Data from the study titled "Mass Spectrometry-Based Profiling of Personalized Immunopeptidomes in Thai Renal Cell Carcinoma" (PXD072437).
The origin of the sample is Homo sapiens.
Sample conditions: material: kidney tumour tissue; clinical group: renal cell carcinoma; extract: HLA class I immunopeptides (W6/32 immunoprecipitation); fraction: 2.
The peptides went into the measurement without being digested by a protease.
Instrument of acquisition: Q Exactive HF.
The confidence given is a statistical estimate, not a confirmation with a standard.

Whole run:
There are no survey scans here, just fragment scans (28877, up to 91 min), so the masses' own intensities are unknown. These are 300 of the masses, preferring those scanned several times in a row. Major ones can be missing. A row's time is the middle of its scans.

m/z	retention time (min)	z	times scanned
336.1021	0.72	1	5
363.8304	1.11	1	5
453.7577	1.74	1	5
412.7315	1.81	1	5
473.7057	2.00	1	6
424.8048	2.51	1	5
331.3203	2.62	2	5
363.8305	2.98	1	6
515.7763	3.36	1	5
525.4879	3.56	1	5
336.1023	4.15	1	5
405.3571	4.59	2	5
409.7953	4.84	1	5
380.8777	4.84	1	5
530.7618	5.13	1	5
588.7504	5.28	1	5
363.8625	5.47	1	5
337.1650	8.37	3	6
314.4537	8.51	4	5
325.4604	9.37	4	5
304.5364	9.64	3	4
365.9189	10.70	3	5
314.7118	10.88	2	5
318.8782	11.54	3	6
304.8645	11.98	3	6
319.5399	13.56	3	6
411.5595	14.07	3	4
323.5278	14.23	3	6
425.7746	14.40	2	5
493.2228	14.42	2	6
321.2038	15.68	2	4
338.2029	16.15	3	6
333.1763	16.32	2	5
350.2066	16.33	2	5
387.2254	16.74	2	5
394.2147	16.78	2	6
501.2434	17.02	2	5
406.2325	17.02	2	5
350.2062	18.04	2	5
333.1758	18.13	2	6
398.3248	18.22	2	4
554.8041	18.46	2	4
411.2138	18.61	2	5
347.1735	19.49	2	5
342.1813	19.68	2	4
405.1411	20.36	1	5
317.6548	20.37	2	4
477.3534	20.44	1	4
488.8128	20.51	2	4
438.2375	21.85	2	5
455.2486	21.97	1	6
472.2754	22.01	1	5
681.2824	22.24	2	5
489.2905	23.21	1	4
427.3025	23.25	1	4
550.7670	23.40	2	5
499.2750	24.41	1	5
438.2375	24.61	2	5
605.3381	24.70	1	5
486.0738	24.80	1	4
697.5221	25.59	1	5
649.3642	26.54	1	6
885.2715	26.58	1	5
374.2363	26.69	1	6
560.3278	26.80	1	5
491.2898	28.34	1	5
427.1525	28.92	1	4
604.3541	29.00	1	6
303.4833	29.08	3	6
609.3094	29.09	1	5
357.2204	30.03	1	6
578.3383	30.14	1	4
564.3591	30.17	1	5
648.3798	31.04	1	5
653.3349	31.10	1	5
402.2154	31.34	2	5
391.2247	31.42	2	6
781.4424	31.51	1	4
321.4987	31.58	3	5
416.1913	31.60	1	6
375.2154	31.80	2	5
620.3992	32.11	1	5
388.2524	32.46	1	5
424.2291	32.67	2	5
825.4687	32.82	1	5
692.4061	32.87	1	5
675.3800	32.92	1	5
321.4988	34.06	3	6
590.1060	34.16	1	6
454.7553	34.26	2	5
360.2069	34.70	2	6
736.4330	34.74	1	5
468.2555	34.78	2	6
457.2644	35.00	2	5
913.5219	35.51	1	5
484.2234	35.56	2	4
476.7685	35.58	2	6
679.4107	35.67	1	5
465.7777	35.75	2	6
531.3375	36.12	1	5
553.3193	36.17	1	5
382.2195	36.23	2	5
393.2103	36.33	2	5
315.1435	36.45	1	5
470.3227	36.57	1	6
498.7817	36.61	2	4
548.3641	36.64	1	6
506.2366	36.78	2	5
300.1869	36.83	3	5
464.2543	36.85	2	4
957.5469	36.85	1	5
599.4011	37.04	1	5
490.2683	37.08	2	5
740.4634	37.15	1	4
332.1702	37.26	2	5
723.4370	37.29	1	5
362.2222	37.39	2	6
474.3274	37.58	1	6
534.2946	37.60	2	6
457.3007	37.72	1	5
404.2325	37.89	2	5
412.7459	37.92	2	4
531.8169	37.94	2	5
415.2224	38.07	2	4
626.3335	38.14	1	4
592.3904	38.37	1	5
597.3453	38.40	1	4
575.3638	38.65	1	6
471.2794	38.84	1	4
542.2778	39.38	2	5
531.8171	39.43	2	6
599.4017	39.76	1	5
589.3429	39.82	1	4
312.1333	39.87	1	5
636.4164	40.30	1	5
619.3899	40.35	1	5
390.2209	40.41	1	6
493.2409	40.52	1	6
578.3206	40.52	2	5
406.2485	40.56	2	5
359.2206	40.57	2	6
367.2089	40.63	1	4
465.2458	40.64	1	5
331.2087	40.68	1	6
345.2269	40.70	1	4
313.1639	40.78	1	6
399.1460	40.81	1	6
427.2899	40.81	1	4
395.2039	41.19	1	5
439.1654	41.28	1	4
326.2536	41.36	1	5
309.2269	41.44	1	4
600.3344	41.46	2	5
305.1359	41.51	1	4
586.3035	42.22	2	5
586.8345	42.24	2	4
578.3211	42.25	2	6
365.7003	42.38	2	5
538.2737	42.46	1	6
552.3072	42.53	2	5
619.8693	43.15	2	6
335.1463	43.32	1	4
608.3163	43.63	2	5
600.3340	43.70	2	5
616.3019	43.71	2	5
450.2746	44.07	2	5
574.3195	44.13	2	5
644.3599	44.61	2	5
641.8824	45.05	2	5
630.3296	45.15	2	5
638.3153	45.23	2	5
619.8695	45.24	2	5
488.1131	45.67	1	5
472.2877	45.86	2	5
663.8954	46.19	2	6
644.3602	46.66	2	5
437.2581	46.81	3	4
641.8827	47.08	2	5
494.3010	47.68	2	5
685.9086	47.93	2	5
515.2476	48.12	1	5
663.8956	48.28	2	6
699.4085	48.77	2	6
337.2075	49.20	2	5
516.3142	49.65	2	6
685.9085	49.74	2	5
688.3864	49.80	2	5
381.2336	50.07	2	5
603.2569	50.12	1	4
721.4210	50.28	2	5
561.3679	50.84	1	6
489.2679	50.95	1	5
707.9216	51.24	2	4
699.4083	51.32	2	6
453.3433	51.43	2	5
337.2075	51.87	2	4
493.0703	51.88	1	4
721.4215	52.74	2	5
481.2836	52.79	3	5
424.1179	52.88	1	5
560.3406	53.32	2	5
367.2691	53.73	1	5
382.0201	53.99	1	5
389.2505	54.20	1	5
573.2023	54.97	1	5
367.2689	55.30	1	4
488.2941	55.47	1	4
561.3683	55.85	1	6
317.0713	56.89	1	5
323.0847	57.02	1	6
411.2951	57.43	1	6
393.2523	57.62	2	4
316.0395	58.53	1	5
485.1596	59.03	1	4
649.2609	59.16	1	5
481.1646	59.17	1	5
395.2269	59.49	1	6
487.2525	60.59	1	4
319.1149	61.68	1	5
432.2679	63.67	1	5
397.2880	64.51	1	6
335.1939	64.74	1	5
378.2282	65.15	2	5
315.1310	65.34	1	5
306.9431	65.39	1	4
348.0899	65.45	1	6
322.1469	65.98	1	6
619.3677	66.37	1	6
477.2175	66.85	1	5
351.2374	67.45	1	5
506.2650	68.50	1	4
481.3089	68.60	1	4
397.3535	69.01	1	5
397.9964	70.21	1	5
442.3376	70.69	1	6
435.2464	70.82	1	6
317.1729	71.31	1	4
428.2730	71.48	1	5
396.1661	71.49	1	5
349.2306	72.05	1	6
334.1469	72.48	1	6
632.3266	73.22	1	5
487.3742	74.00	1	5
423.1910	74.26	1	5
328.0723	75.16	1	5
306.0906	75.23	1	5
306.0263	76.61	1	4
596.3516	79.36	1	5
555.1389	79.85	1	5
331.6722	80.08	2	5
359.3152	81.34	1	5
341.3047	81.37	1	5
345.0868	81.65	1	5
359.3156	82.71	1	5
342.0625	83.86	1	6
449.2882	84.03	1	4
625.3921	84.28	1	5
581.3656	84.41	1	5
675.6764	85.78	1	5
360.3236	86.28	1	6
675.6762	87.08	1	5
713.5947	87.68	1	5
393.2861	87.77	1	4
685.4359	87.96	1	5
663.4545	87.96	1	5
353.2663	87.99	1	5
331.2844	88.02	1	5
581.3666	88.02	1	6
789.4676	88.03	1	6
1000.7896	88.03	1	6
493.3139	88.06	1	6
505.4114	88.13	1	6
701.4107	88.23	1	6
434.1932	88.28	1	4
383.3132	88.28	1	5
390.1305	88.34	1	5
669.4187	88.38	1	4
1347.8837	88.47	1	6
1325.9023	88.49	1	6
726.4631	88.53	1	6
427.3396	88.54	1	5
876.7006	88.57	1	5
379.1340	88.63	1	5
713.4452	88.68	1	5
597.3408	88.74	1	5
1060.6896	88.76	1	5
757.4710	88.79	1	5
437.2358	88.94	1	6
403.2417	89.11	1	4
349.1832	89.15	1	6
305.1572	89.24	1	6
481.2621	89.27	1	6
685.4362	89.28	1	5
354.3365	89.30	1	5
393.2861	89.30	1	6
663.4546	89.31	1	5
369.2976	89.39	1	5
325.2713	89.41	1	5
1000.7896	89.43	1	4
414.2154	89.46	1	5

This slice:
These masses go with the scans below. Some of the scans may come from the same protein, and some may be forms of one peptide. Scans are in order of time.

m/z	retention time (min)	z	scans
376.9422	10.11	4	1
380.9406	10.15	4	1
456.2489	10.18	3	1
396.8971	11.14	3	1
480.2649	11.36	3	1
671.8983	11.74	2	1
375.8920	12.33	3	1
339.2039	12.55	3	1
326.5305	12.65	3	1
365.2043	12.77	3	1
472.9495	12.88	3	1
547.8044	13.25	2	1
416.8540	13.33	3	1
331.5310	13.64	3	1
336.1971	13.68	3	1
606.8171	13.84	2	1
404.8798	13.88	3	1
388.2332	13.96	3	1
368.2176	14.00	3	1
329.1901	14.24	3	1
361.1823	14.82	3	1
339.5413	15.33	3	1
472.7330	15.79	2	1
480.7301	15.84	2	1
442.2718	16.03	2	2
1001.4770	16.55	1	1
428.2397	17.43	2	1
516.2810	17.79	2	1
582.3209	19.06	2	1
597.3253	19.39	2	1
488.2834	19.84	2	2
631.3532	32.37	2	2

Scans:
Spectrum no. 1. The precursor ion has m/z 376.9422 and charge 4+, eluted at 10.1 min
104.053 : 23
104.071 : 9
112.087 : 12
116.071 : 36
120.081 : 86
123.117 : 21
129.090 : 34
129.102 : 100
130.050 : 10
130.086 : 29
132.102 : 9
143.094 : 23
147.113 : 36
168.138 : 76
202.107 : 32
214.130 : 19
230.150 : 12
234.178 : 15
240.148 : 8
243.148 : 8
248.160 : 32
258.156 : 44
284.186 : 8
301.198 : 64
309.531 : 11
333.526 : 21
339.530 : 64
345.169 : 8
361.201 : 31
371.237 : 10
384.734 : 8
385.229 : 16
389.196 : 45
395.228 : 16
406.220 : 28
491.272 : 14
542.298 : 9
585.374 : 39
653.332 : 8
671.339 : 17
Fragment annotation: 147.113 y1 | 248.160 y2 | 395.228 y3 | 542.298 y4 | 671.339 y5 | 258.156 b2 | 389.196 b3 | 129.102 y1-H2O | 130.086 y1-NH3 | 230.150 y2-H2O | 116.071 y2-NH3++ | 653.332 y5-H2O | 240.148 b2-H2O | 361.201 a3 | 104.053 M immonium | 112.087 R-NH3 immonium | 120.081 F immonium
Possible identities:
  RTMESTKEFFTK (prob. 99%)
Protein: UDP-N-acetylhexosamine pyrophosphorylase (UAP1, Q16222)

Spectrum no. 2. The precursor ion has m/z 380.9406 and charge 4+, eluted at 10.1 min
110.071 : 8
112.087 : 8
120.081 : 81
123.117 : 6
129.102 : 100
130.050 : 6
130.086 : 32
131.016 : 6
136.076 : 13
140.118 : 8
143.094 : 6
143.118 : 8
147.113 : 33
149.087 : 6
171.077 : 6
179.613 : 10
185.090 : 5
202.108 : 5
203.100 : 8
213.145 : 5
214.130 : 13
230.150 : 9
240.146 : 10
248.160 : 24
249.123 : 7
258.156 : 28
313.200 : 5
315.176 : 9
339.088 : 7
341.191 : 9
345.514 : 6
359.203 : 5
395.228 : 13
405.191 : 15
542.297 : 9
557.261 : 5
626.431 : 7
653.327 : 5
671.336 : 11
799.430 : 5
Against scan 1, the neutral mass is about 15.99 Da heavier. Shared peaks include scan 1's b2, y1, y2, y3, y4 and y5. Moved by the same mass: scan 1's b3 to 405.191.
Fragment annotation: 147.113 y1 | 248.160 y2 | 395.228 y3 | 542.297 y4 | 671.336 y5 | 799.430 y6 | 258.156 b2 | 405.191 b3 | 203.100 b3++ | 129.102 y1-H2O | 130.086 y1-NH3 | 230.150 y2-H2O | 653.327 y5-H2O | 240.146 b2-H2O | 341.191 b3-CH4SO | 249.123 int(FT) | 112.087 R-NH3 immonium | 120.081 F immonium
Possible identities:
  RTM[+15.9949]ESTKEFFTK (prob. 99%)
Protein: UDP-N-acetylhexosamine pyrophosphorylase (UAP1, Q16222)

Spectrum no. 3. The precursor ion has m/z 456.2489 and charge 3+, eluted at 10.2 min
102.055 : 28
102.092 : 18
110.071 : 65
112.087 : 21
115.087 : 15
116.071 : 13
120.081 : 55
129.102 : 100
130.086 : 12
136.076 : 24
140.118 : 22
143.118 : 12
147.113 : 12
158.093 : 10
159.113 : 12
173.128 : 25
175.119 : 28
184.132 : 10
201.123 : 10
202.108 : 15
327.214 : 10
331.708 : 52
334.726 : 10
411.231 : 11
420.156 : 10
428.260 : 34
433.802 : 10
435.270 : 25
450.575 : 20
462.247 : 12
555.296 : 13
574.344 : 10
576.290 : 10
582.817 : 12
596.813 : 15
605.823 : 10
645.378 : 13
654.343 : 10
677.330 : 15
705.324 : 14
Fragment annotation: 175.119 y1 | 435.270 y3 | 331.708 y5++ | 555.296 y9++ | 605.823 y10++ | 462.247 b4 | 576.290 b5 | 705.324 b6 | 596.813 b10++ | 158.093 y1-NH3 | 574.344 y4-NH3 | 645.378 y5-NH3 | 450.575 parent-NH3+++ | 102.055 E immonium | 112.087 R-NH3 immonium | 120.081 F immonium
Possible identities:
  RTFGNEARFIR (prob. 99%)
Protein: Inactive histone-lysine N-methyltransferase 2E (KMT2E, Q8IZD2)

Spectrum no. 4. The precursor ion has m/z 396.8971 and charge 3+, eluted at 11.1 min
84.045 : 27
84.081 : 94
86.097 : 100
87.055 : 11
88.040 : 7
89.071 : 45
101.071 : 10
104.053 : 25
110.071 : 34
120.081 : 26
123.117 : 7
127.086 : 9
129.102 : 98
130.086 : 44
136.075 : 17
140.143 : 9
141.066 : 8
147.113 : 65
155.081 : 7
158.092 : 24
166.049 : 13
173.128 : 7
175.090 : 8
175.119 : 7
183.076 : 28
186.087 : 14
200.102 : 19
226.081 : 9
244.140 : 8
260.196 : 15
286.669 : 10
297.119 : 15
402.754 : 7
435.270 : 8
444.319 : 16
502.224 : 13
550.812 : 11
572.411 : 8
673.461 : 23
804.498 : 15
Fragment annotation: 147.113 y1 | 260.196 y2 | 444.319 y4 | 572.411 y5 | 673.461 y6 | 804.498 y7 | 402.754 y7++ | 200.102 b2 | 129.102 y1-H2O | 130.086 y1-NH3 | 550.812 y10-NH3++ | 183.076 b2-NH3 | 297.119 b3-NH3 | 158.092 int(NA-CO) | 186.087 int(NA) | 84.045 Q-NH3 immonium | 84.081 K-NH3 immonium | 86.097 L/I immonium | 87.055 N immonium | 101.071 Q immonium | 104.053 M immonium
Possible identities:
  AQNAMTKALLK (prob. 99%)
Protein: Stomatin-like protein 1 (STOML1, Q9UBI4)

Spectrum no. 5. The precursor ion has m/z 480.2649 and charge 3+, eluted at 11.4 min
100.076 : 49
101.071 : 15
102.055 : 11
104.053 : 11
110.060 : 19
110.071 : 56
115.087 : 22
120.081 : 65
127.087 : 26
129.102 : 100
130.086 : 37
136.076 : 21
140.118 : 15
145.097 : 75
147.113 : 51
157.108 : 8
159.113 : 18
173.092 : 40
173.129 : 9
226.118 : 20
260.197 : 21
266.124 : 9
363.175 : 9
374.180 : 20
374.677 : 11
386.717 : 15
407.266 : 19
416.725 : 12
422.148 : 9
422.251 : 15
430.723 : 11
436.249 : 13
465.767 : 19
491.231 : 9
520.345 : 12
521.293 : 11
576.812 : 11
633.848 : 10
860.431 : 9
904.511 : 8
Fragment annotation: 147.113 y1 | 260.197 y2 | 407.266 y3 | 520.345 y4 | 904.511 y7 | 521.293 y8++ | 633.848 y10++ | 173.092 b2 | 129.102 y1-H2O | 130.086 y1-NH3 | 576.812 y9-NH3++ | 145.097 a2 | 226.118 int(PQ) | 266.124 int(QH) | 363.175 int(PQH) | 491.231 int(PQHQ) | 101.071 Q immonium | 110.071 H immonium | 120.081 F immonium
Possible identities:
  ATPQHQQQLFLK (prob. 99%)
Protein: AP2-associated protein kinase 1 (AAK1, Q2M2I8)

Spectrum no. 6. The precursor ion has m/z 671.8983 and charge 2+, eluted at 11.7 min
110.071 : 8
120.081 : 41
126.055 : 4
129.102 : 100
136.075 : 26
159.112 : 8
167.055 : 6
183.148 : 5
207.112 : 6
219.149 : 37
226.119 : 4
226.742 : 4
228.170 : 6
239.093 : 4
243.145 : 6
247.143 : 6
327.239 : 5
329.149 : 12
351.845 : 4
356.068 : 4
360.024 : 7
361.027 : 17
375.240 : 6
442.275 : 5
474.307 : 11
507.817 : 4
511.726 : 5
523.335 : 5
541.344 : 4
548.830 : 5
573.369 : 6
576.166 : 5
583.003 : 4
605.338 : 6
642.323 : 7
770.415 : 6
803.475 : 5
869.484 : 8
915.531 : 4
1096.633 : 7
Fragment annotation: 329.149 y2 | 642.323 y5 | 770.415 y6 | 869.484 y7 | 1096.633 y9 | 548.830 y9++ | 247.143 b2 | 375.240 b3 | 474.307 b4 | 573.369 b5 | 507.817 b9++ | 219.149 a2 | 228.170 int(VK) | 243.145 int(KN) | 327.239 int(VKV) | 442.275 int(KNKA) | 120.081 F immonium | 136.075 Y immonium
Possible identities:
  FVKVVKNKAYF (prob. 98%)
Protein: Large ribosomal subunit protein uL18 (RPL5, P46777)

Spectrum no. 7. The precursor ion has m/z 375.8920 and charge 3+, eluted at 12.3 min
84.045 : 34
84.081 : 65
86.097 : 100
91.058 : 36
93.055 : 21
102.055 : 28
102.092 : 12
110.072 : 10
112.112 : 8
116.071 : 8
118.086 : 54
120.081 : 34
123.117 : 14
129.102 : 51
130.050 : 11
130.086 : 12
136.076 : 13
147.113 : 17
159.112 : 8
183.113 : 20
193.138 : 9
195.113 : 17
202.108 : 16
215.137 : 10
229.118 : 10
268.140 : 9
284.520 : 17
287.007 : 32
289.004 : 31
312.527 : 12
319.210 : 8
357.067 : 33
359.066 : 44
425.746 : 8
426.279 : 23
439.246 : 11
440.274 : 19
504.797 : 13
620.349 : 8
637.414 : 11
Fragment annotation: 118.086 y1 | 268.140 b2 | 637.414 b5 | 319.210 b5++ | 440.274 b7++ | 504.797 b8++ | 229.118 y2-H2O | 84.045 a1 | 84.081 K-NH3 immonium | 86.097 L/I immonium | 102.055 E immonium
Possible identities:
  [-17.0265]-QRKLKELEV (prob. 95%)
Protein: Hsp90 co-chaperone Cdc37 (CDC37, Q16543)

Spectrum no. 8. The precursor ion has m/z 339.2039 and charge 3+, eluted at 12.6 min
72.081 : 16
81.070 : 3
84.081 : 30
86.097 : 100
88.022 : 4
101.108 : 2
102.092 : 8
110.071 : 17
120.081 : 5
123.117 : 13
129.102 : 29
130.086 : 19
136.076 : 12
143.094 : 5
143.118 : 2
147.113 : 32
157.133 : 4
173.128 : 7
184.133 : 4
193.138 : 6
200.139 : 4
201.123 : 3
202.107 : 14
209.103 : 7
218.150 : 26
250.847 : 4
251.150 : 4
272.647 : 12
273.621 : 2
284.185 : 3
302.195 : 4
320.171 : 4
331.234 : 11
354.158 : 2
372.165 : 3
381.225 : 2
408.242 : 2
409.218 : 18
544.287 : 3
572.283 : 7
Fragment annotation: 147.113 y1 | 218.150 y2 | 331.234 y3 | 408.242 y7++ | 201.123 b2 | 409.218 b4 | 572.283 b5 | 129.102 y1-H2O | 130.086 y1-NH3 | 200.139 y2-H2O | 320.171 b3-H2O | 173.128 a2 | 381.225 a4 | 544.287 a5 | 209.103 int(HA) | 251.150 int(LH) | 372.165 int(HAY) | 84.081 K-NH3 immonium | 86.097 L/I immonium | 101.108 K immonium | 110.071 H immonium | 136.076 Y immonium
Possible identities:
  SLHAYIIAK (prob. 99%)
Protein: Receptor-type tyrosine-protein phosphatase C (PTPRC, P08575)

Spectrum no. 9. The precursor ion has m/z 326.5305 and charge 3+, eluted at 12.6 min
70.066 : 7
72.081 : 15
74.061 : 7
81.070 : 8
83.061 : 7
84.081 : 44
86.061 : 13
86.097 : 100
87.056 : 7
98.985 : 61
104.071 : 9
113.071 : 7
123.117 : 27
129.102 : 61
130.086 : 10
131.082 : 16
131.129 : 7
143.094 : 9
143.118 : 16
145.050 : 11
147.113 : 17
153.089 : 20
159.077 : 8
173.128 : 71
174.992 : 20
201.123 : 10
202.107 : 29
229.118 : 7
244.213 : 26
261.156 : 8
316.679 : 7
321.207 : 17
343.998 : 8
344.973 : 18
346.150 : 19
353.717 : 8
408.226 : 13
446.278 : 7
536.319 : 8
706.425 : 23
Fragment annotation: 147.113 y1 | 74.061 y1++ | 261.156 y2 | 131.082 y2++ | 408.226 y3 | 536.319 y4 | 706.425 y6 | 353.717 y6++ | 159.077 b2 | 129.102 y1-H2O | 130.086 y1-NH3 | 446.278 int(GLKF) | 84.081 K-NH3 immonium | 86.097 L/I immonium | 87.056 N immonium
Possible identities:
  ASLGLKFNK (prob. 99%)
Protein: Serine/threonine-protein phosphatase PGAM5, mitochondrial (PGAM5, Q96HS1)

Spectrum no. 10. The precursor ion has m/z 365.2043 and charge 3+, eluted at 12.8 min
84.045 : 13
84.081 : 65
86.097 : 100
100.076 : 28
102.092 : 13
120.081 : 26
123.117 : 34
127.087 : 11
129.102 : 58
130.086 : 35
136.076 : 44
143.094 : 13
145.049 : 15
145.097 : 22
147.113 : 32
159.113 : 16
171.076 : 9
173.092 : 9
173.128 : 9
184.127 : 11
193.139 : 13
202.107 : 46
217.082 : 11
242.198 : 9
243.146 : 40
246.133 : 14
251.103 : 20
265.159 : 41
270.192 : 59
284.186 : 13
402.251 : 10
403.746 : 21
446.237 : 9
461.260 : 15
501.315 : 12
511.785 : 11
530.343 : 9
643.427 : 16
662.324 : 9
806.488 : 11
Fragment annotation: 147.113 y1 | 530.343 y4 | 643.427 y5 | 806.488 y6 | 403.746 y6++ | 461.260 y7++ | 511.785 y8++ | 173.092 b2 | 129.102 y1-H2O | 130.086 y1-NH3 | 145.097 a2 | 84.081 K-NH3 immonium | 86.097 L/I immonium | 136.076 Y immonium
Possible identities:
  ATDYLRNLK (prob. 99%)
Protein: Dystonin (DST, Q03001)

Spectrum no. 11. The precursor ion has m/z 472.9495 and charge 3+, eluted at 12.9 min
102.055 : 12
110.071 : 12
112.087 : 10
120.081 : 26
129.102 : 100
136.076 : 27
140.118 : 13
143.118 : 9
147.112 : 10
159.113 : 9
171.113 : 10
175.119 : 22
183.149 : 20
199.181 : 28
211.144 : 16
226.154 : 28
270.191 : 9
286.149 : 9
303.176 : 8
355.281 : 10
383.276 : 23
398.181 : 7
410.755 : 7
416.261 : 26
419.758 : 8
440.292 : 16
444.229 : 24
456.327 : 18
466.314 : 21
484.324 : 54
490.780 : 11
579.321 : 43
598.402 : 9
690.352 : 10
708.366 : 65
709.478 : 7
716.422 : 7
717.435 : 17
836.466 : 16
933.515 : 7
Fragment annotation: 175.119 y1 | 303.176 y2 | 416.261 y3 | 579.321 y4 | 708.366 y5 | 836.466 y6 | 933.515 y7 | 270.191 b2 | 383.276 b3 | 484.324 b4 | 709.478 b6 | 419.758 b7++ | 286.149 y2-NH3 | 690.352 y5-H2O | 466.314 b4-H2O | 410.755 b7-H2O++ | 355.281 a3 | 456.327 a4 | 226.154 int(PK) | 102.055 E immonium | 112.087 R-NH3 immonium | 136.076 Y immonium
Possible identities:
  RILTPKEYLQR (prob. 99%)
Protein: Retroelement silencing factor 1 (RESF1, Q9HCM1)

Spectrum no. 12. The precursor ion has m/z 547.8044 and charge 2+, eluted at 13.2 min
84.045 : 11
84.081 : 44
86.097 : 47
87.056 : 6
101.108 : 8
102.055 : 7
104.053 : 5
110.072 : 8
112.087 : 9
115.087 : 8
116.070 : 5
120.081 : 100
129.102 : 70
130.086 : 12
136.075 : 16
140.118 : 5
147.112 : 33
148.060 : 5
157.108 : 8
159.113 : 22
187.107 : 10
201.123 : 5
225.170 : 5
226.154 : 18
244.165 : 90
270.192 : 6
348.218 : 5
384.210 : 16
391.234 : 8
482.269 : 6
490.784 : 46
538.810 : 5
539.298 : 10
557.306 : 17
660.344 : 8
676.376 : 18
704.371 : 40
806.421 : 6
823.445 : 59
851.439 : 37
Fragment annotation: 147.112 y1 | 244.165 y2 | 391.234 y3 | 557.306 b5 | 704.371 b6 | 851.439 b7 | 129.102 y1-H2O | 130.086 y1-NH3 | 226.154 y2-H2O | 676.376 a6 | 823.445 a7 | 84.081 K-NH3 immonium | 101.108 K immonium | 112.087 R-NH3 immonium | 120.081 F immonium
Possible identities:
  RTTPTFFPK (prob. 99%)
Protein: Lysosomal alpha-glucosidase (GAA, P10253)

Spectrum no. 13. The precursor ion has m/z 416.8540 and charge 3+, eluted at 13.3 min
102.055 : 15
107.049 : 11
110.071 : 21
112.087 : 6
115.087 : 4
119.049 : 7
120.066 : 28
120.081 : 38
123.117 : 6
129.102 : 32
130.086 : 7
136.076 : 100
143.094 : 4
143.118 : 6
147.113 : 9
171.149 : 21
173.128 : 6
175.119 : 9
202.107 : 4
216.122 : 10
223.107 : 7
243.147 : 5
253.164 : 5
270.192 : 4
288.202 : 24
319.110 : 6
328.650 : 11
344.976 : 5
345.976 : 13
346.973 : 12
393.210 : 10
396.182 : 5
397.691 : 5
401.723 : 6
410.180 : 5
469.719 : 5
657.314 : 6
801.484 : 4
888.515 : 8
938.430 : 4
Fragment annotation: 120.066 y1 | 328.650 b6++ | 410.180 b7++ | 102.055 y1-H2O | 110.071 H immonium | 112.087 R-NH3 immonium | 120.081 F immonium | 136.076 Y immonium
Possible identities:
  GSHSMRYFYT (prob. 90%)
Protein: HLA class I histocompatibility antigen, B alpha chain (HLA-B, P01889)

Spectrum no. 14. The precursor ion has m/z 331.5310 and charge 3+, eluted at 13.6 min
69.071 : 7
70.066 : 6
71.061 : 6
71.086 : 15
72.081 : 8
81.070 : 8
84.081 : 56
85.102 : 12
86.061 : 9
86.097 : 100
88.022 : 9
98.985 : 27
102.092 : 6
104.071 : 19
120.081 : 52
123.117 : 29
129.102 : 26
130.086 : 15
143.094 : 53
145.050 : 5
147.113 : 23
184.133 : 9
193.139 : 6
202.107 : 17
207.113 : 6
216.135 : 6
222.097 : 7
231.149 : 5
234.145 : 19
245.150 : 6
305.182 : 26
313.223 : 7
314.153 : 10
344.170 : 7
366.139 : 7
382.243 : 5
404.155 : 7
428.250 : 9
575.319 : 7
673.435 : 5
Fragment annotation: 147.113 y1 | 234.145 y2 | 305.182 y3 | 313.223 b3 | 428.250 b4 | 575.319 b5 | 129.102 y1-H2O | 130.086 y1-NH3 | 216.135 y2-H2O | 84.081 K-NH3 immonium | 86.097 L/I immonium | 120.081 F immonium
Possible identities:
  KALDFIASK (prob. 98%)
Protein: Alpha-actinin-4 (ACTN4, O43707) (or a close relative)

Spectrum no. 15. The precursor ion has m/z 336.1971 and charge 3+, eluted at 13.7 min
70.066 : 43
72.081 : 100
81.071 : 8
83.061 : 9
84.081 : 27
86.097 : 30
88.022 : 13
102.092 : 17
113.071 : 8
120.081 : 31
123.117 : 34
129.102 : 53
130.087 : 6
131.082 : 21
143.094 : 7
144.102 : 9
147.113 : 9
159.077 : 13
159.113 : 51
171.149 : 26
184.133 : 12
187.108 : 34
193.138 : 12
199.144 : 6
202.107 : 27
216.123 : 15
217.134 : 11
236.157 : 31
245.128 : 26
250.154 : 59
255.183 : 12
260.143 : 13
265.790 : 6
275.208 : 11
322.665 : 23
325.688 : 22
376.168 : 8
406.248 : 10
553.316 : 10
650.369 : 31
Fragment annotation: 147.113 y1 | 275.208 y2 | 406.248 y3 | 553.316 y4 | 650.369 y5 | 325.688 y5++ | 159.077 b2 | 129.102 y1-H2O | 130.087 y1-NH3 | 131.082 a2 | 376.168 int(PFM) | 70.066 P immonium | 72.081 V immonium | 84.081 K-NH3 immonium | 120.081 F immonium
Possible identities:
  ASVVPFMKK (prob. 99%)
Protein: Metal cation symporter ZIP14 (SLC39A14, Q15043)

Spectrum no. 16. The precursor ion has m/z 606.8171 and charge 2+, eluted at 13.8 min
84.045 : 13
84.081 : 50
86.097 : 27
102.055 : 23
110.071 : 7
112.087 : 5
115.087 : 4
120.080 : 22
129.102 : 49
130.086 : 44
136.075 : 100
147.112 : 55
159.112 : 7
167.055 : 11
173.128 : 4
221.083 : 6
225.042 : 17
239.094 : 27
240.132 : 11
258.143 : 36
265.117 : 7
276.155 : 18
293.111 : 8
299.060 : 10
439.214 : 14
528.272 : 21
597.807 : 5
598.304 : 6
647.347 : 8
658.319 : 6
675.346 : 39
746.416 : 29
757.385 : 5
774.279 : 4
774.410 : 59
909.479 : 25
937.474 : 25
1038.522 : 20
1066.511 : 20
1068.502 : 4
Fragment annotation: 147.112 y1 | 276.155 y2 | 439.214 y3 | 528.272 b4 | 675.346 b5 | 774.410 b6 | 937.474 b7 | 1066.511 b8 | 129.102 y1-H2O | 130.086 y1-NH3 | 258.143 y2-H2O | 1038.522 y8-H2O | 658.319 b5-NH3 | 757.385 b6-NH3 | 647.347 a5 | 746.416 a6 | 909.479 a7 | 597.807 parent-H2O++ | 598.304 parent-NH3++ | 265.117 int(YE-CO) | 293.111 int(YE) | 84.045 E-H2O immonium | 84.081 K-NH3 immonium | 86.097 L/I immonium | 102.055 E immonium | 112.087 R-NH3 immonium | 120.080 F immonium | 136.075 Y immonium
Possible identities:
  RIEEFVYEK (prob. 99%)
Protein: Endophilin-B1 (SH3GLB1, Q9Y371)

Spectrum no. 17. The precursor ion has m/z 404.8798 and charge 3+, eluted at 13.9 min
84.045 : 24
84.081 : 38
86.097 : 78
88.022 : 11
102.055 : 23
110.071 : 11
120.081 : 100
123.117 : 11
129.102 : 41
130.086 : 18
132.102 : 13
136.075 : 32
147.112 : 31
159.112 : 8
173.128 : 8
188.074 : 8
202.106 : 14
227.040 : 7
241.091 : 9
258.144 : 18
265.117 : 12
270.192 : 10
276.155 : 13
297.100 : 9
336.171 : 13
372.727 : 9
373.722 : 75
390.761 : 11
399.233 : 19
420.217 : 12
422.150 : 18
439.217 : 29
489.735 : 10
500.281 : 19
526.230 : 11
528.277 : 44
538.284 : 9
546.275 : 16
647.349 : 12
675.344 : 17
Same neutral mass as scan 16, in a different charge state and at about the same time. The peaks in common include that scan's b4, b5, y1, y2 and y3.
Fragment annotation: 147.112 y1 | 276.155 y2 | 439.217 y3 | 538.284 y4 | 270.192 b2 | 399.233 b3 | 528.277 b4 | 675.344 b5 | 129.102 y1-H2O | 130.086 y1-NH3 | 258.144 y2-H2O | 500.281 a4 | 647.349 a5 | 84.045 E-H2O immonium | 84.081 K-NH3 immonium | 86.097 L/I immonium | 102.055 E immonium | 120.081 F immonium | 136.075 Y immonium
Possible identities:
  RIEEFVYEK (prob. 99%)
Protein: Endophilin-B1 (SH3GLB1, Q9Y371)

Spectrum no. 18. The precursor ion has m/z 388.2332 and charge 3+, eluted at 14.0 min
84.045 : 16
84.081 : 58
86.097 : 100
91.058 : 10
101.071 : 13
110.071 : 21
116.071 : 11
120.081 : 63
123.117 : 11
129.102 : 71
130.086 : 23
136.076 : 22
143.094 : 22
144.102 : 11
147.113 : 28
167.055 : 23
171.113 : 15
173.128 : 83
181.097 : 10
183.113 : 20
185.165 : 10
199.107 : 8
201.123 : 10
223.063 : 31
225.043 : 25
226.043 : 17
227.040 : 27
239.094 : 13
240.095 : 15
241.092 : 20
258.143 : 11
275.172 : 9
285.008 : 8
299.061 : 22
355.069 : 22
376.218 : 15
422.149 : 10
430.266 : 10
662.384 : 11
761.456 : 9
Fragment annotation: 147.113 y1 | 275.172 y2 | 376.218 y3 | 430.266 b4 | 129.102 y1-H2O | 130.086 y1-NH3 | 258.143 y2-NH3 | 84.045 Q-NH3 immonium | 84.081 K-NH3 immonium | 86.097 L/I immonium | 101.071 Q immonium | 120.081 F immonium
Possible identities:
  STKIFPLTQK (prob. 90%)
Protein: Retroelement silencing factor 1 (RESF1, Q9HCM1)

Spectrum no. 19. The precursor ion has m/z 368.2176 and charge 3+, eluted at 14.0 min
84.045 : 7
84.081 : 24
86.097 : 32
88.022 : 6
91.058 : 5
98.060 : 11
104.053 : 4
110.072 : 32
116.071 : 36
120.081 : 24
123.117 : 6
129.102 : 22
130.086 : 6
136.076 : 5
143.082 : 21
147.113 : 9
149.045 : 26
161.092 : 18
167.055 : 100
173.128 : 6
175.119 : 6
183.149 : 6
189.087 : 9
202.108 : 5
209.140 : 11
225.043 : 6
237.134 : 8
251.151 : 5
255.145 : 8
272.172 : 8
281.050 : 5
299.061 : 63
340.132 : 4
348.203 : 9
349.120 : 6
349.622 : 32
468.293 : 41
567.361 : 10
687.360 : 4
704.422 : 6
Fragment annotation: 175.119 y1 | 272.172 y2 | 468.293 y4 | 567.361 y5 | 704.422 y6 | 189.087 b2 | 255.145 y2-NH3 | 161.092 a2 | 348.203 int(PLH) | 86.097 L/I immonium | 110.072 H immonium
Possible identities:
  STPLHVPVPR (prob. 99%)
Protein: Transcription factor ETV6 (ETV6, P41212)

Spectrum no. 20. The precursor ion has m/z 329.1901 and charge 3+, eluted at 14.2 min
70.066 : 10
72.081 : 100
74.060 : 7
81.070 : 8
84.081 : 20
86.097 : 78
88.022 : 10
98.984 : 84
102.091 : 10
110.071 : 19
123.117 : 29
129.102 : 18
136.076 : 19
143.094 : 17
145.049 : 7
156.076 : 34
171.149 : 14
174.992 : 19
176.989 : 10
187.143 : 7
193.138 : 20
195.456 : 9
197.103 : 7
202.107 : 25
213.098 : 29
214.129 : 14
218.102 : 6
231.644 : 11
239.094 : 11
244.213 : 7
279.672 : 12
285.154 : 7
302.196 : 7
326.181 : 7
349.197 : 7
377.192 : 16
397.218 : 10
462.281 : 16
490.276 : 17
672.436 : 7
Fragment annotation: 156.076 y1 | 213.098 y2 | 326.181 y3 | 397.218 y4 | 214.129 b2 | 377.192 b3 | 490.276 b4 | 197.103 b2-NH3 | 349.197 a3 | 462.281 a4 | 72.081 V immonium | 86.097 L/I immonium | 110.071 H immonium | 136.076 Y immonium
Possible identities:
  GRYLVALGH (prob. 99%)
Protein: PDZ and LIM domain protein 7 (PDLIM7, Q9NR12)

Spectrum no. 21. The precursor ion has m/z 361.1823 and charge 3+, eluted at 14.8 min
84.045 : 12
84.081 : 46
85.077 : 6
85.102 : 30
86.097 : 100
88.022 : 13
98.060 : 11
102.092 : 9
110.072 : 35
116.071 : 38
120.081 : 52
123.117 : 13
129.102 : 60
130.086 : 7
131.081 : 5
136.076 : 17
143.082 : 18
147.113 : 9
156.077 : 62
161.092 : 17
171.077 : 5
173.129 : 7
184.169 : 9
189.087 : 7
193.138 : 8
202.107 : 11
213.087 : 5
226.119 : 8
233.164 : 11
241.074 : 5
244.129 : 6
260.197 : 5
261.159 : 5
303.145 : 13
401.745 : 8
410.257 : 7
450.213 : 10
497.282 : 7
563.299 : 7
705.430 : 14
Fragment annotation: 156.077 y1 | 303.145 y2 | 450.213 y3 | 563.299 y4 | 189.087 b2 | 171.077 b2-H2O | 161.092 a2 | 233.164 int(IF-CO) | 244.129 int(DK) | 261.159 int(IF) | 84.081 K-NH3 immonium | 86.097 L/I immonium | 110.072 H immonium | 120.081 F immonium
Possible identities:
  STSDKIFFH (prob. 99%)
Protein: WD repeat and FYVE domain-containing protein 3 (WDFY3, Q8IZQ1)

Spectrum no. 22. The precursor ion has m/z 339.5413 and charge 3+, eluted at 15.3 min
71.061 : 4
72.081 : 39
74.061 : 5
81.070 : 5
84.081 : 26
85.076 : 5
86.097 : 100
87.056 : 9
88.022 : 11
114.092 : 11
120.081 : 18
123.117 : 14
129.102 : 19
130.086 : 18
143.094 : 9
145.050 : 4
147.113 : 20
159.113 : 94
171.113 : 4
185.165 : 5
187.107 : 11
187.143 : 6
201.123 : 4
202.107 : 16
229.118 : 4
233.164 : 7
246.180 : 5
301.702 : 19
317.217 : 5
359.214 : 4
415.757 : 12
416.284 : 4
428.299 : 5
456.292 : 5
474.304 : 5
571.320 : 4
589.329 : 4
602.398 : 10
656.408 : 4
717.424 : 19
Fragment annotation: 147.113 y1 | 74.061 y1++ | 602.398 y5 | 301.702 y5++ | 717.424 y6 | 359.214 y6++ | 415.757 y7++ | 187.107 b2 | 129.102 y1-H2O | 130.086 y1-NH3 | 159.113 a2 | 201.123 int(SL) | 229.118 int(LD) | 456.292 int(VRSL) | 72.081 V immonium | 84.081 K-NH3 immonium | 86.097 L/I immonium
Possible identities:
  SVLDVRSLK (prob. 95%)
Protein: WD repeat-containing protein 53 (WDR53, Q7Z5U6)

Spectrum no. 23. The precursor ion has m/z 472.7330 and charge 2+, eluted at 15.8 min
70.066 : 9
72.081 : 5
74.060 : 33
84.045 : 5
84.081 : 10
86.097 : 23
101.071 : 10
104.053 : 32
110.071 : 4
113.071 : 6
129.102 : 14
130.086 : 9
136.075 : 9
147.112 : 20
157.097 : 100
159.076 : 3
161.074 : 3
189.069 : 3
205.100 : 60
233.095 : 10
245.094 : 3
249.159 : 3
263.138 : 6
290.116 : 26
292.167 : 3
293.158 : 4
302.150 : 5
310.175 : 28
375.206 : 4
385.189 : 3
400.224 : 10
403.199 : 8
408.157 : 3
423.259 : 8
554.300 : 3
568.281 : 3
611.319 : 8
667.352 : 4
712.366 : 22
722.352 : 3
Fragment annotation: 147.112 y1 | 310.175 y2 | 423.259 y3 | 554.300 y4 | 611.319 y5 | 712.366 y6 | 233.095 b2 | 129.102 y1-H2O | 130.086 y1-NH3 | 292.167 y2-H2O | 74.060 a1 | 205.100 a2 | 159.076 int(TG) | 161.074 int(GM-CO) | 189.069 int(GM) | 290.116 int(MTG) | 302.150 int(GML) | 403.199 int(TGML) | 84.081 K-NH3 immonium | 86.097 L/I immonium | 104.053 M immonium | 136.075 Y immonium
Possible identities:
  TMTGMLYK (prob. 99%)
Protein: Mitochondrial import inner membrane translocase subunit Tim23 (TIMM23, O14925) (or a close relative)

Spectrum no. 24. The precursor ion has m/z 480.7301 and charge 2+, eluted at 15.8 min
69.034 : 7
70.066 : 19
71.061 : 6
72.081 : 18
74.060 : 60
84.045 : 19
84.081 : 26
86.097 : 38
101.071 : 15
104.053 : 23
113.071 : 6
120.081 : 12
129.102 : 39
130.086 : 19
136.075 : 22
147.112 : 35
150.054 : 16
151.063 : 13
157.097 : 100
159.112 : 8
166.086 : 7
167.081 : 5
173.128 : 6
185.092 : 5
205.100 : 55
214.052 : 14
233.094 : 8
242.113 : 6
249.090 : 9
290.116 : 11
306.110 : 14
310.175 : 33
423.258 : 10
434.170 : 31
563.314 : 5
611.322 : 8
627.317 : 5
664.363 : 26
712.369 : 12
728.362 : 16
Relative to scan 23, the neutral mass is about 15.99 Da heavier. Shared peaks include that scan's b2, y1, y2 and y3. Shifted by that mass: that scan's y5 to 627.317, y6 to 728.362.
Fragment annotation: 147.112 y1 | 310.175 y2 | 423.258 y3 | 627.317 y5 | 728.362 y6 | 233.094 b2 | 129.102 y1-H2O | 130.086 y1-NH3 | 563.314 y5-CH4SO | 664.363 y6-CH4SO | 74.060 a1 | 205.100 a2 | 290.116 int(MTG) | 306.110 int(TGM[+15.9949]) | 84.081 K-NH3 immonium | 86.097 L/I immonium | 104.053 M immonium | 136.075 Y immonium
Possible identities:
  TMTGM[+15.9949]LYK (prob. 85%)
  TM[+15.9949]TGMLYK (prob. 15%)
Protein: Mitochondrial import inner membrane translocase subunit Tim23 (TIMM23, O14925) (or a close relative)

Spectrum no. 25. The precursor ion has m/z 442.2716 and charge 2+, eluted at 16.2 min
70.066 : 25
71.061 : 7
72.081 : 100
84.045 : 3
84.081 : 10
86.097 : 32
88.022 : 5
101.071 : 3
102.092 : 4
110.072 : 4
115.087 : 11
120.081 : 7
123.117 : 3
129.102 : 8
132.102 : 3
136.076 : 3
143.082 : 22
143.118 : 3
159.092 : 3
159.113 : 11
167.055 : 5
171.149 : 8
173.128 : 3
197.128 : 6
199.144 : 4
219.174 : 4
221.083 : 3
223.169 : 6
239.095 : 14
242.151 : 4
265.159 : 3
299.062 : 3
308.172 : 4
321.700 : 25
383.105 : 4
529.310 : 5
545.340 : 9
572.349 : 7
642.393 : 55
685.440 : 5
Fragment annotation: 132.102 y1 | 545.340 y5 | 642.393 y6 | 321.700 y6++ | 143.082 b2 | 242.151 b3 | 115.087 a2 | 197.128 int(VP) | 70.066 P immonium | 72.081 V immonium | 86.097 L/I immonium
Possible identities:
  AAVPARVSL (prob. 90%)
Protein: Gamma-aminobutyric acid receptor subunit delta (GABRD, O14764)

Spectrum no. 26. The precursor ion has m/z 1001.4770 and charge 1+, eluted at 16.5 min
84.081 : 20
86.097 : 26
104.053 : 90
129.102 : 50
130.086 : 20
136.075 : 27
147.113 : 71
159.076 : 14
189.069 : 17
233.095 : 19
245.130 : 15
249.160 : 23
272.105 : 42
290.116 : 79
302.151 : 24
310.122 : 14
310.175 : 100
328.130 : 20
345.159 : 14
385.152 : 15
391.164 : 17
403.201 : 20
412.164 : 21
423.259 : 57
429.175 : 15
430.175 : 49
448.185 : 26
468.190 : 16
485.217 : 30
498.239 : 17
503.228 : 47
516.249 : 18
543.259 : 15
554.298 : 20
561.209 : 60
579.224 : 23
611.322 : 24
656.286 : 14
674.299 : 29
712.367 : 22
Relative to scan 23, the neutral mass is about 57.02 Da heavier. The peaks in common include that scan's y1, y2, y3, y4, y5 and y6. Shifted by that mass: that scan's b2 to 290.116 (b3 here).
Fragment annotation: 147.113 y1 | 310.175 y2 | 423.259 y3 | 554.298 y4 | 611.322 y5 | 712.367 y6 | 159.076 b2 | 290.116 b3 | 391.164 b4 | 448.185 b5 | 579.224 b6 | 129.102 y1-H2O | 430.175 b5-H2O | 561.209 b6-H2O | 674.299 b7-H2O | 189.069 int(GM) | 233.095 int(TM) | 245.130 int(ML) | 302.151 int(GML) | 403.201 int(TGML) | 84.081 K-NH3 immonium | 86.097 L/I immonium | 104.053 M immonium | 136.075 Y immonium
Possible identities:
  GTMTGMLYK (prob. 99%)
Protein: Mitochondrial import inner membrane translocase subunit Tim23 (TIMM23, O14925) (or a close relative)

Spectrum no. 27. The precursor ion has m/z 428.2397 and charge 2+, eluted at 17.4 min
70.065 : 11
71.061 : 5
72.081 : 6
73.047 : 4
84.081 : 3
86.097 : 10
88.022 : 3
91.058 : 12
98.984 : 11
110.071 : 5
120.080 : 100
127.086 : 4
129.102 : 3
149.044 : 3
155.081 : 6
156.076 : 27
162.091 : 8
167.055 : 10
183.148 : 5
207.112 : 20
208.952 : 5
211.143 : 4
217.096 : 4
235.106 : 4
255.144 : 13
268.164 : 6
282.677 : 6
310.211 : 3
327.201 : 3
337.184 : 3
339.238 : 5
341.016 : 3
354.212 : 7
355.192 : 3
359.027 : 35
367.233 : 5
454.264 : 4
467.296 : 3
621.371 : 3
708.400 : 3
Fragment annotation: 156.076 y1 | 255.144 y2 | 354.212 y3 | 467.296 y4 | 282.677 y5++ | 621.371 y6 | 708.400 y7 | 235.106 b2 | 217.096 b2-H2O | 207.112 a2 | 127.086 int(GP-CO) | 155.081 int(GP) | 183.148 int(PI-CO) | 211.143 int(PI) | 268.164 int(GPI) | 310.211 int(PIV) | 367.233 int(GPIV) | 70.065 P immonium | 72.081 V immonium | 86.097 L/I immonium | 110.071 H immonium | 120.080 F immonium
Possible identities:
  FSGPIVVH (prob. 99%)
Protein: Receptor-type tyrosine-protein phosphatase C (PTPRC, P08575)

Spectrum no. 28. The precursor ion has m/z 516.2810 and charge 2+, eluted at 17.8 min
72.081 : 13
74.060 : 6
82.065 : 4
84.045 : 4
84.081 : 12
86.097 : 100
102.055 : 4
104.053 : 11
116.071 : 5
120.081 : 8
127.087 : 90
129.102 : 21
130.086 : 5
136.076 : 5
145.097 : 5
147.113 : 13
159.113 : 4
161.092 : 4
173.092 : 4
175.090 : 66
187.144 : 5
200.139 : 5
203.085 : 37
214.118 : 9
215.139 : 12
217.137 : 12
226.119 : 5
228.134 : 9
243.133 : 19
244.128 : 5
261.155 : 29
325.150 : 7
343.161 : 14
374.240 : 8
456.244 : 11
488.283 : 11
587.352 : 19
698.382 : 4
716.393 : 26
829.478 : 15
Fragment annotation: 147.113 y1 | 261.155 y2 | 374.240 y3 | 488.283 y4 | 587.352 y5 | 716.393 y6 | 829.478 y7 | 203.085 b2 | 129.102 y1-H2O | 130.086 y1-NH3 | 244.128 y2-NH3 | 698.382 y6-H2O | 175.090 a2 | 200.139 int(NI-CO) | 214.118 int(VN) | 215.139 int(IE-CO) | 228.134 int(NI) | 243.133 int(IE) | 325.150 int(EVN-H2O) | 343.161 int(EVN) | 456.244 int(IEVN) | 72.081 V immonium | 84.045 E-H2O immonium | 84.081 K-NH3 immonium | 86.097 L/I immonium | 102.055 E immonium | 104.053 M immonium
Possible identities:
  AMIEVNINK (prob. 99%)
Protein: 3-hydroxy-3-methylglutaryl-coenzyme A reductase (HMGCR, P04035)

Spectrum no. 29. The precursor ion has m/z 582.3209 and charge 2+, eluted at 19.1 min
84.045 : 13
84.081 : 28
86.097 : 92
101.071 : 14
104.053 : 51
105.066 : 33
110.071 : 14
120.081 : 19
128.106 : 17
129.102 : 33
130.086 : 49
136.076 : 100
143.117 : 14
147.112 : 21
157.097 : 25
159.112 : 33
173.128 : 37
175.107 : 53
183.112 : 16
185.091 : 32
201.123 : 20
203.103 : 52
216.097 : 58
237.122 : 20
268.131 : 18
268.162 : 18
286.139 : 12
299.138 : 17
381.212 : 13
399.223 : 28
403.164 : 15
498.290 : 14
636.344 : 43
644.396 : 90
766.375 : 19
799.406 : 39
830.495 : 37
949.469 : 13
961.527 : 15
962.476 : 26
Fragment annotation: 147.112 y1 | 644.396 y6 | 830.495 y8 | 203.103 b2 | 129.102 y1-H2O | 130.086 y1-NH3 | 185.091 b2-H2O | 403.164 b4-H2O | 175.107 a2 | 268.131 int(PST-H2O) | 286.139 int(PST) | 399.223 int(PSTL) | 498.290 int(PSTLV) | 84.081 K-NH3 immonium | 86.097 L/I immonium | 104.053 M immonium
Possible identities:
  TTMSVPSTLVK (prob. 90%)
Protein: WD repeat and FYVE domain-containing protein 3 (WDFY3, Q8IZQ1)

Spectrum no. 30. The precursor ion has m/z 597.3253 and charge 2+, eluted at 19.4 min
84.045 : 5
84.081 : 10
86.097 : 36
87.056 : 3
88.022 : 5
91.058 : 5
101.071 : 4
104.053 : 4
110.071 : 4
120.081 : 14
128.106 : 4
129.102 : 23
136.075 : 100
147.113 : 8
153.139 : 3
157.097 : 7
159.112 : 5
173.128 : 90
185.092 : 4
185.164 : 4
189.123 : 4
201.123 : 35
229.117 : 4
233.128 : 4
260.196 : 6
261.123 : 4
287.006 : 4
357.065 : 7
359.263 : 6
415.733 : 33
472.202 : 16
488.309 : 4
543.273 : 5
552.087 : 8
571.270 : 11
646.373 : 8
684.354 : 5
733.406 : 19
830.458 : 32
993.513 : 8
Fragment annotation: 147.113 y1 | 260.196 y2 | 359.263 y3 | 488.309 y4 | 646.373 y6 | 733.406 y7 | 830.458 y8 | 415.733 y8++ | 993.513 y9 | 201.123 b2 | 129.102 y1-H2O | 173.128 a2 | 157.097 int(PS-CO) | 185.092 int(PS) | 229.117 int(EV) | 233.128 int(YP-CO) | 261.123 int(YP) | 472.202 int(PSSAE) | 571.270 int(PSSAEV) | 84.045 E-H2O immonium | 84.081 K-NH3 immonium | 86.097 L/I immonium | 136.075 Y immonium
Possible identities:
  SIYPSSAEVLK (prob. 99%)
Protein: Lysine-specific demethylase 6A (KDM6A, O15550)

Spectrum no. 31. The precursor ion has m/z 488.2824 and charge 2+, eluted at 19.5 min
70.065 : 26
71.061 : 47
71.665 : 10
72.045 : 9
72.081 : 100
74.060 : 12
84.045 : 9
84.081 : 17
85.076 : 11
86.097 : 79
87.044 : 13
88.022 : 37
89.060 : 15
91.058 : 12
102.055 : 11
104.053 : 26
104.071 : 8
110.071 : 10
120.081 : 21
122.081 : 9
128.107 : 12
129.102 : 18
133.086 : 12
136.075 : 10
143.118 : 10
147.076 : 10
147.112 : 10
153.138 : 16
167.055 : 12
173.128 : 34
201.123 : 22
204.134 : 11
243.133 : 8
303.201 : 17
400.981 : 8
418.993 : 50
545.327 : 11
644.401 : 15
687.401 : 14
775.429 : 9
Fragment annotation: 147.112 y1 | 204.134 y2 | 303.201 y3 | 545.327 y5 | 644.401 y6 | 775.429 y7 | 201.123 b2 | 129.102 y1-H2O | 173.128 a2 | 243.133 int(IE) | 72.081 V immonium | 74.060 T immonium | 84.045 E-H2O immonium | 84.081 K-NH3 immonium | 86.097 L/I immonium | 102.055 E immonium | 104.053 M immonium
Possible identities:
  VTMVIEVGK (prob. 99%)
Protein: E3 ubiquitin-protein ligase RNF128 (RNF128, Q8TEB7)

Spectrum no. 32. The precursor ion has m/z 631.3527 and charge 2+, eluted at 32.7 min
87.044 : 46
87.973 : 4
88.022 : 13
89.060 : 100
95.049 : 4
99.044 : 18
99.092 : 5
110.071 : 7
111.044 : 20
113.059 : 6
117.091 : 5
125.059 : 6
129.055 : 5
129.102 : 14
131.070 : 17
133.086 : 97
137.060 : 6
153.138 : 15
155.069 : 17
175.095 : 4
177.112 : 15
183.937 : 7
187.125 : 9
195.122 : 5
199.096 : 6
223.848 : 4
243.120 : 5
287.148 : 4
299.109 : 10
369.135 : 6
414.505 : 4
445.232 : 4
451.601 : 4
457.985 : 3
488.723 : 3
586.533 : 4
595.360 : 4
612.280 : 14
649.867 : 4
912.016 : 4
Fragment annotation: -
Possible identities: unknown

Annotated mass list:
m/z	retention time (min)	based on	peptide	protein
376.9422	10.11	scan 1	RTMESTKEFFTK	UAP1
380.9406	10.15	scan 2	RTM[+15.9949]ESTKEFFTK	UAP1
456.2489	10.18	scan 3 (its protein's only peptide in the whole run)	RTFGNEARFIR	KMT2E (rests on one peptide)
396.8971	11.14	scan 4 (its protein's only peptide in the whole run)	AQNAMTKALLK	STOML1 (rests on one peptide)
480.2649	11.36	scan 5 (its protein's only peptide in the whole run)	ATPQHQQQLFLK	AAK1 (rests on one peptide)
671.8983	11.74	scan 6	FVKVVKNKAYF	RPL5
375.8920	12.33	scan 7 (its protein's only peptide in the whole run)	[-17.0265]-QRKLKELEV	CDC37 (rests on one peptide)
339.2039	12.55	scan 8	SLHAYIIAK	PTPRC
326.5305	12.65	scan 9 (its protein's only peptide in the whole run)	ASLGLKFNK	PGAM5 (rests on one peptide)
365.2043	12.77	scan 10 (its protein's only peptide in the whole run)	ATDYLRNLK	DST (rests on one peptide)
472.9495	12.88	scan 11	RILTPKEYLQR	RESF1
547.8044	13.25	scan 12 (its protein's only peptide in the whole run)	RTTPTFFPK	GAA (rests on one peptide)
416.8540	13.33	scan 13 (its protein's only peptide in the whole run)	GSHSMRYFYT	HLA-B (rests on one peptide)
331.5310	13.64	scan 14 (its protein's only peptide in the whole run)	KALDFIASK	ACTN4 (or a close relative) (rests on one peptide)
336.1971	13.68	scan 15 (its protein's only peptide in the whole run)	ASVVPFMKK	SLC39A14 (rests on one peptide)
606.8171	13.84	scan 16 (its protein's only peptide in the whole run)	RIEEFVYEK	SH3GLB1 (rests on one peptide)
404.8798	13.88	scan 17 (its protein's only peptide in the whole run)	RIEEFVYEK	SH3GLB1 (rests on one peptide)
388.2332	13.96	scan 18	STKIFPLTQK	RESF1
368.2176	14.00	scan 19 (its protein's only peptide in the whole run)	STPLHVPVPR	ETV6 (rests on one peptide)
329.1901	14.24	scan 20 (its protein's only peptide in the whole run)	GRYLVALGH	PDLIM7 (rests on one peptide)
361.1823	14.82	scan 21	STSDKIFFH	WDFY3
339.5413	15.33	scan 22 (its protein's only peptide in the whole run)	SVLDVRSLK	WDR53 (rests on one peptide)
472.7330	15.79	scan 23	TMTGMLYK	TIMM23 (or a close relative)
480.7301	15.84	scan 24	TMTGM[+15.9949]LYK (site uncertain)	TIMM23 (or a close relative)
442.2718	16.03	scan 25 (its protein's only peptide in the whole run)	AAVPARVSL	GABRD (rests on one peptide)
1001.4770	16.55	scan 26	GTMTGMLYK	TIMM23 (or a close relative)
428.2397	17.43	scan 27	FSGPIVVH	PTPRC
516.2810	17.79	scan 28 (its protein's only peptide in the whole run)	AMIEVNINK	HMGCR (rests on one peptide)
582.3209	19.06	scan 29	TTMSVPSTLVK	WDFY3
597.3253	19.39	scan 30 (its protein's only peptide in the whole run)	SIYPSSAEVLK	KDM6A (rests on one peptide)
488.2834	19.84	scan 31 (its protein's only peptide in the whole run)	VTMVIEVGK	RNF128 (rests on one peptide)
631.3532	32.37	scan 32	not assigned	-

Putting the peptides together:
- Scans 8 and 27: 2 peptides of Receptor-type tyrosine-protein phosphatase C (PTPRC, P08575). These scans cover residues 458-466 and 845-852 of its 1306 residues.
- Scans 11 and 18: 2 peptides of Retroelement silencing factor 1 (RESF1, Q9HCM1). These scans cover residues 828-837 and 1442-1452 of its 1747 residues.
- Scans 21 and 29: 2 peptides of WD repeat and FYVE domain-containing protein 3 (WDFY3, Q8IZQ1). These scans cover residues 145-155 and 2995-3003 of its 3526 residues.
- Scans 23, 24 and 26: 2 peptides of Mitochondrial import inner membrane translocase subunit Tim23 (TIMM23, O14925). These scans cover residues 161-169 of its 209 residues. Each could also come from a close relative.